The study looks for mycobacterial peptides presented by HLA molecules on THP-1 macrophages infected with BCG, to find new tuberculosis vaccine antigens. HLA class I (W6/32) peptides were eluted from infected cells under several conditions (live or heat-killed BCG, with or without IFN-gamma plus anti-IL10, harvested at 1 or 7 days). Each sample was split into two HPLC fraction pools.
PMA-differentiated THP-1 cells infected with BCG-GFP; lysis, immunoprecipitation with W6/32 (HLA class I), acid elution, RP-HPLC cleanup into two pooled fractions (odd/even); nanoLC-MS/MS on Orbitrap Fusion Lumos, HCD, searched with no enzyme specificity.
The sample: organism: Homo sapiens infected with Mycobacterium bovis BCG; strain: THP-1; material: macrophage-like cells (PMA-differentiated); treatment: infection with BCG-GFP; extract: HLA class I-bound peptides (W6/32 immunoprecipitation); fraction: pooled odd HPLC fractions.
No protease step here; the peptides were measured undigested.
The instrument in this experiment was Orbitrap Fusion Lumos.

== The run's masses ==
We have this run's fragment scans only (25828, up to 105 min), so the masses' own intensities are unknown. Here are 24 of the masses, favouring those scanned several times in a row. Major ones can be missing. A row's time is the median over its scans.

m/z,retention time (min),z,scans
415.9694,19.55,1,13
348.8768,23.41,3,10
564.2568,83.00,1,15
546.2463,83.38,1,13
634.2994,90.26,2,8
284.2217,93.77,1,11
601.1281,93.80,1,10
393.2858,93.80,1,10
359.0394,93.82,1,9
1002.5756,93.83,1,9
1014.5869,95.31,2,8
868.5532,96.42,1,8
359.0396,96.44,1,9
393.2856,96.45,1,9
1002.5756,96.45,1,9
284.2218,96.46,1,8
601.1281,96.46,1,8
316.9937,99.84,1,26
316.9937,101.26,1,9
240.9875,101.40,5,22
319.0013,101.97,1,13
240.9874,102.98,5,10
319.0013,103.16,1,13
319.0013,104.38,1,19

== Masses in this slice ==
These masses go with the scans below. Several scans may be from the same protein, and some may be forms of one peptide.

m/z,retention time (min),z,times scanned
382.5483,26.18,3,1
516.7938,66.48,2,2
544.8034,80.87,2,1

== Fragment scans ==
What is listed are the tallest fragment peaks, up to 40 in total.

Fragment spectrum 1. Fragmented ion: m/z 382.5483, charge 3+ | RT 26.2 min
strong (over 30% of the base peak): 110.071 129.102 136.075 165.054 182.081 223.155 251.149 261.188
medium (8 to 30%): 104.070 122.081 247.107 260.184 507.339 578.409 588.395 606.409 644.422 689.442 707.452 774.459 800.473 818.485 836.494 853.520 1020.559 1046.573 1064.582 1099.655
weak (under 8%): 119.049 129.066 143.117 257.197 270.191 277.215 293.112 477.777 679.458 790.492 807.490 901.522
Peaks accounted for: 182.081 [y1 +Y], 251.149 [b2 +HL], 507.339 [b4 +KK], 606.409 [b5 +V], 707.452 [b6 +T], 836.494 [b7 +E], 293.112 [y2-NH3], 588.395 [b5-H2O], 689.442 [b6-H2O], 818.485 [b7-H2O], 223.155 [a2], 578.409 [a5], 679.458 [a6], 257.197 [KK internal], 110.071 [immonium H], 136.075 [immonium Y]
Best hit: HLKKVTEQY
How sure: very high, 99%
Source protein: RNA polymerase-associated protein CTR9 homolog (CTR9, Q6PD62, Homo sapiens)

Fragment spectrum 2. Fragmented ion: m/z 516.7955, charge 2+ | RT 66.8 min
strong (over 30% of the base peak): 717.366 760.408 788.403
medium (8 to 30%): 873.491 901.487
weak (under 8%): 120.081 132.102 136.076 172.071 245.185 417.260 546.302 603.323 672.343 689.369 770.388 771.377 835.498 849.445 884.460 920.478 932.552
Peaks accounted for: 132.102 [y1 +L], 245.185 [y2 +L], 417.260 [b3 +RLF], 546.302 [b4 +E], 603.323 [b5 +G], 717.366 [b6 +N], 788.403 [b7 +A], 901.487 [b8 +L], 770.388 [b7-H2O], 771.377 [b7-NH3], 884.460 [b8-NH3], 689.369 [a6], 760.408 [a7], 873.491 [a8], 172.071 [GN internal], 120.081 [immonium F]
Best hit: RLFEGNALL
How sure: very high, 99%
Source protein: Small ribosomal subunit protein uS4 (RPS9, P46781, Homo sapiens)

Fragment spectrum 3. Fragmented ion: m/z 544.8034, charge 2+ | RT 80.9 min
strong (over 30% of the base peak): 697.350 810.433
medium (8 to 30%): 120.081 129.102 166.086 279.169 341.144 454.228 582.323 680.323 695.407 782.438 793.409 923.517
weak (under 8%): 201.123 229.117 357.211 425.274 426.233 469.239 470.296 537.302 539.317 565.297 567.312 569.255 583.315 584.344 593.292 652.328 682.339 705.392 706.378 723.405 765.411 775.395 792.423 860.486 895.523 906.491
Peaks accounted for: 166.086 [y1 +F], 279.169 [y2 +L], 860.486 [y7], 229.117 [b2 +DL], 357.211 [b3 +K], 697.350 [b6 +PEN], 810.433 [b7 +L], 923.517 [b8 +L], 565.297 [b5-H2O], 680.323 [b6-NH3], 792.423 [b7-H2O], 793.409 [b7-NH3], 906.491 [b8-NH3], 201.123 [a2], 782.438 [a7], 895.523 [a8], 341.144 [PEN internal], 454.228 [PENL internal], 469.239 [KPEN internal], 567.312 [PENLL internal], 120.081 [immonium F]
Best hit: DLKPENLLF
How sure: low, 50%
Close rivals: DLKPENILF, low, 50%
Source protein: Maternal embryonic leucine zipper kinase (MELK, Q14680, Homo sapiens) (or a close relative)

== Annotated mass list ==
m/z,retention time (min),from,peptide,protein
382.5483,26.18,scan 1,HLKKVTEQY,CTR9
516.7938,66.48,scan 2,RLFEGNALL,RPS9
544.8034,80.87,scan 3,DLKPENLLF (I or L uncertain),MELK (or a close relative)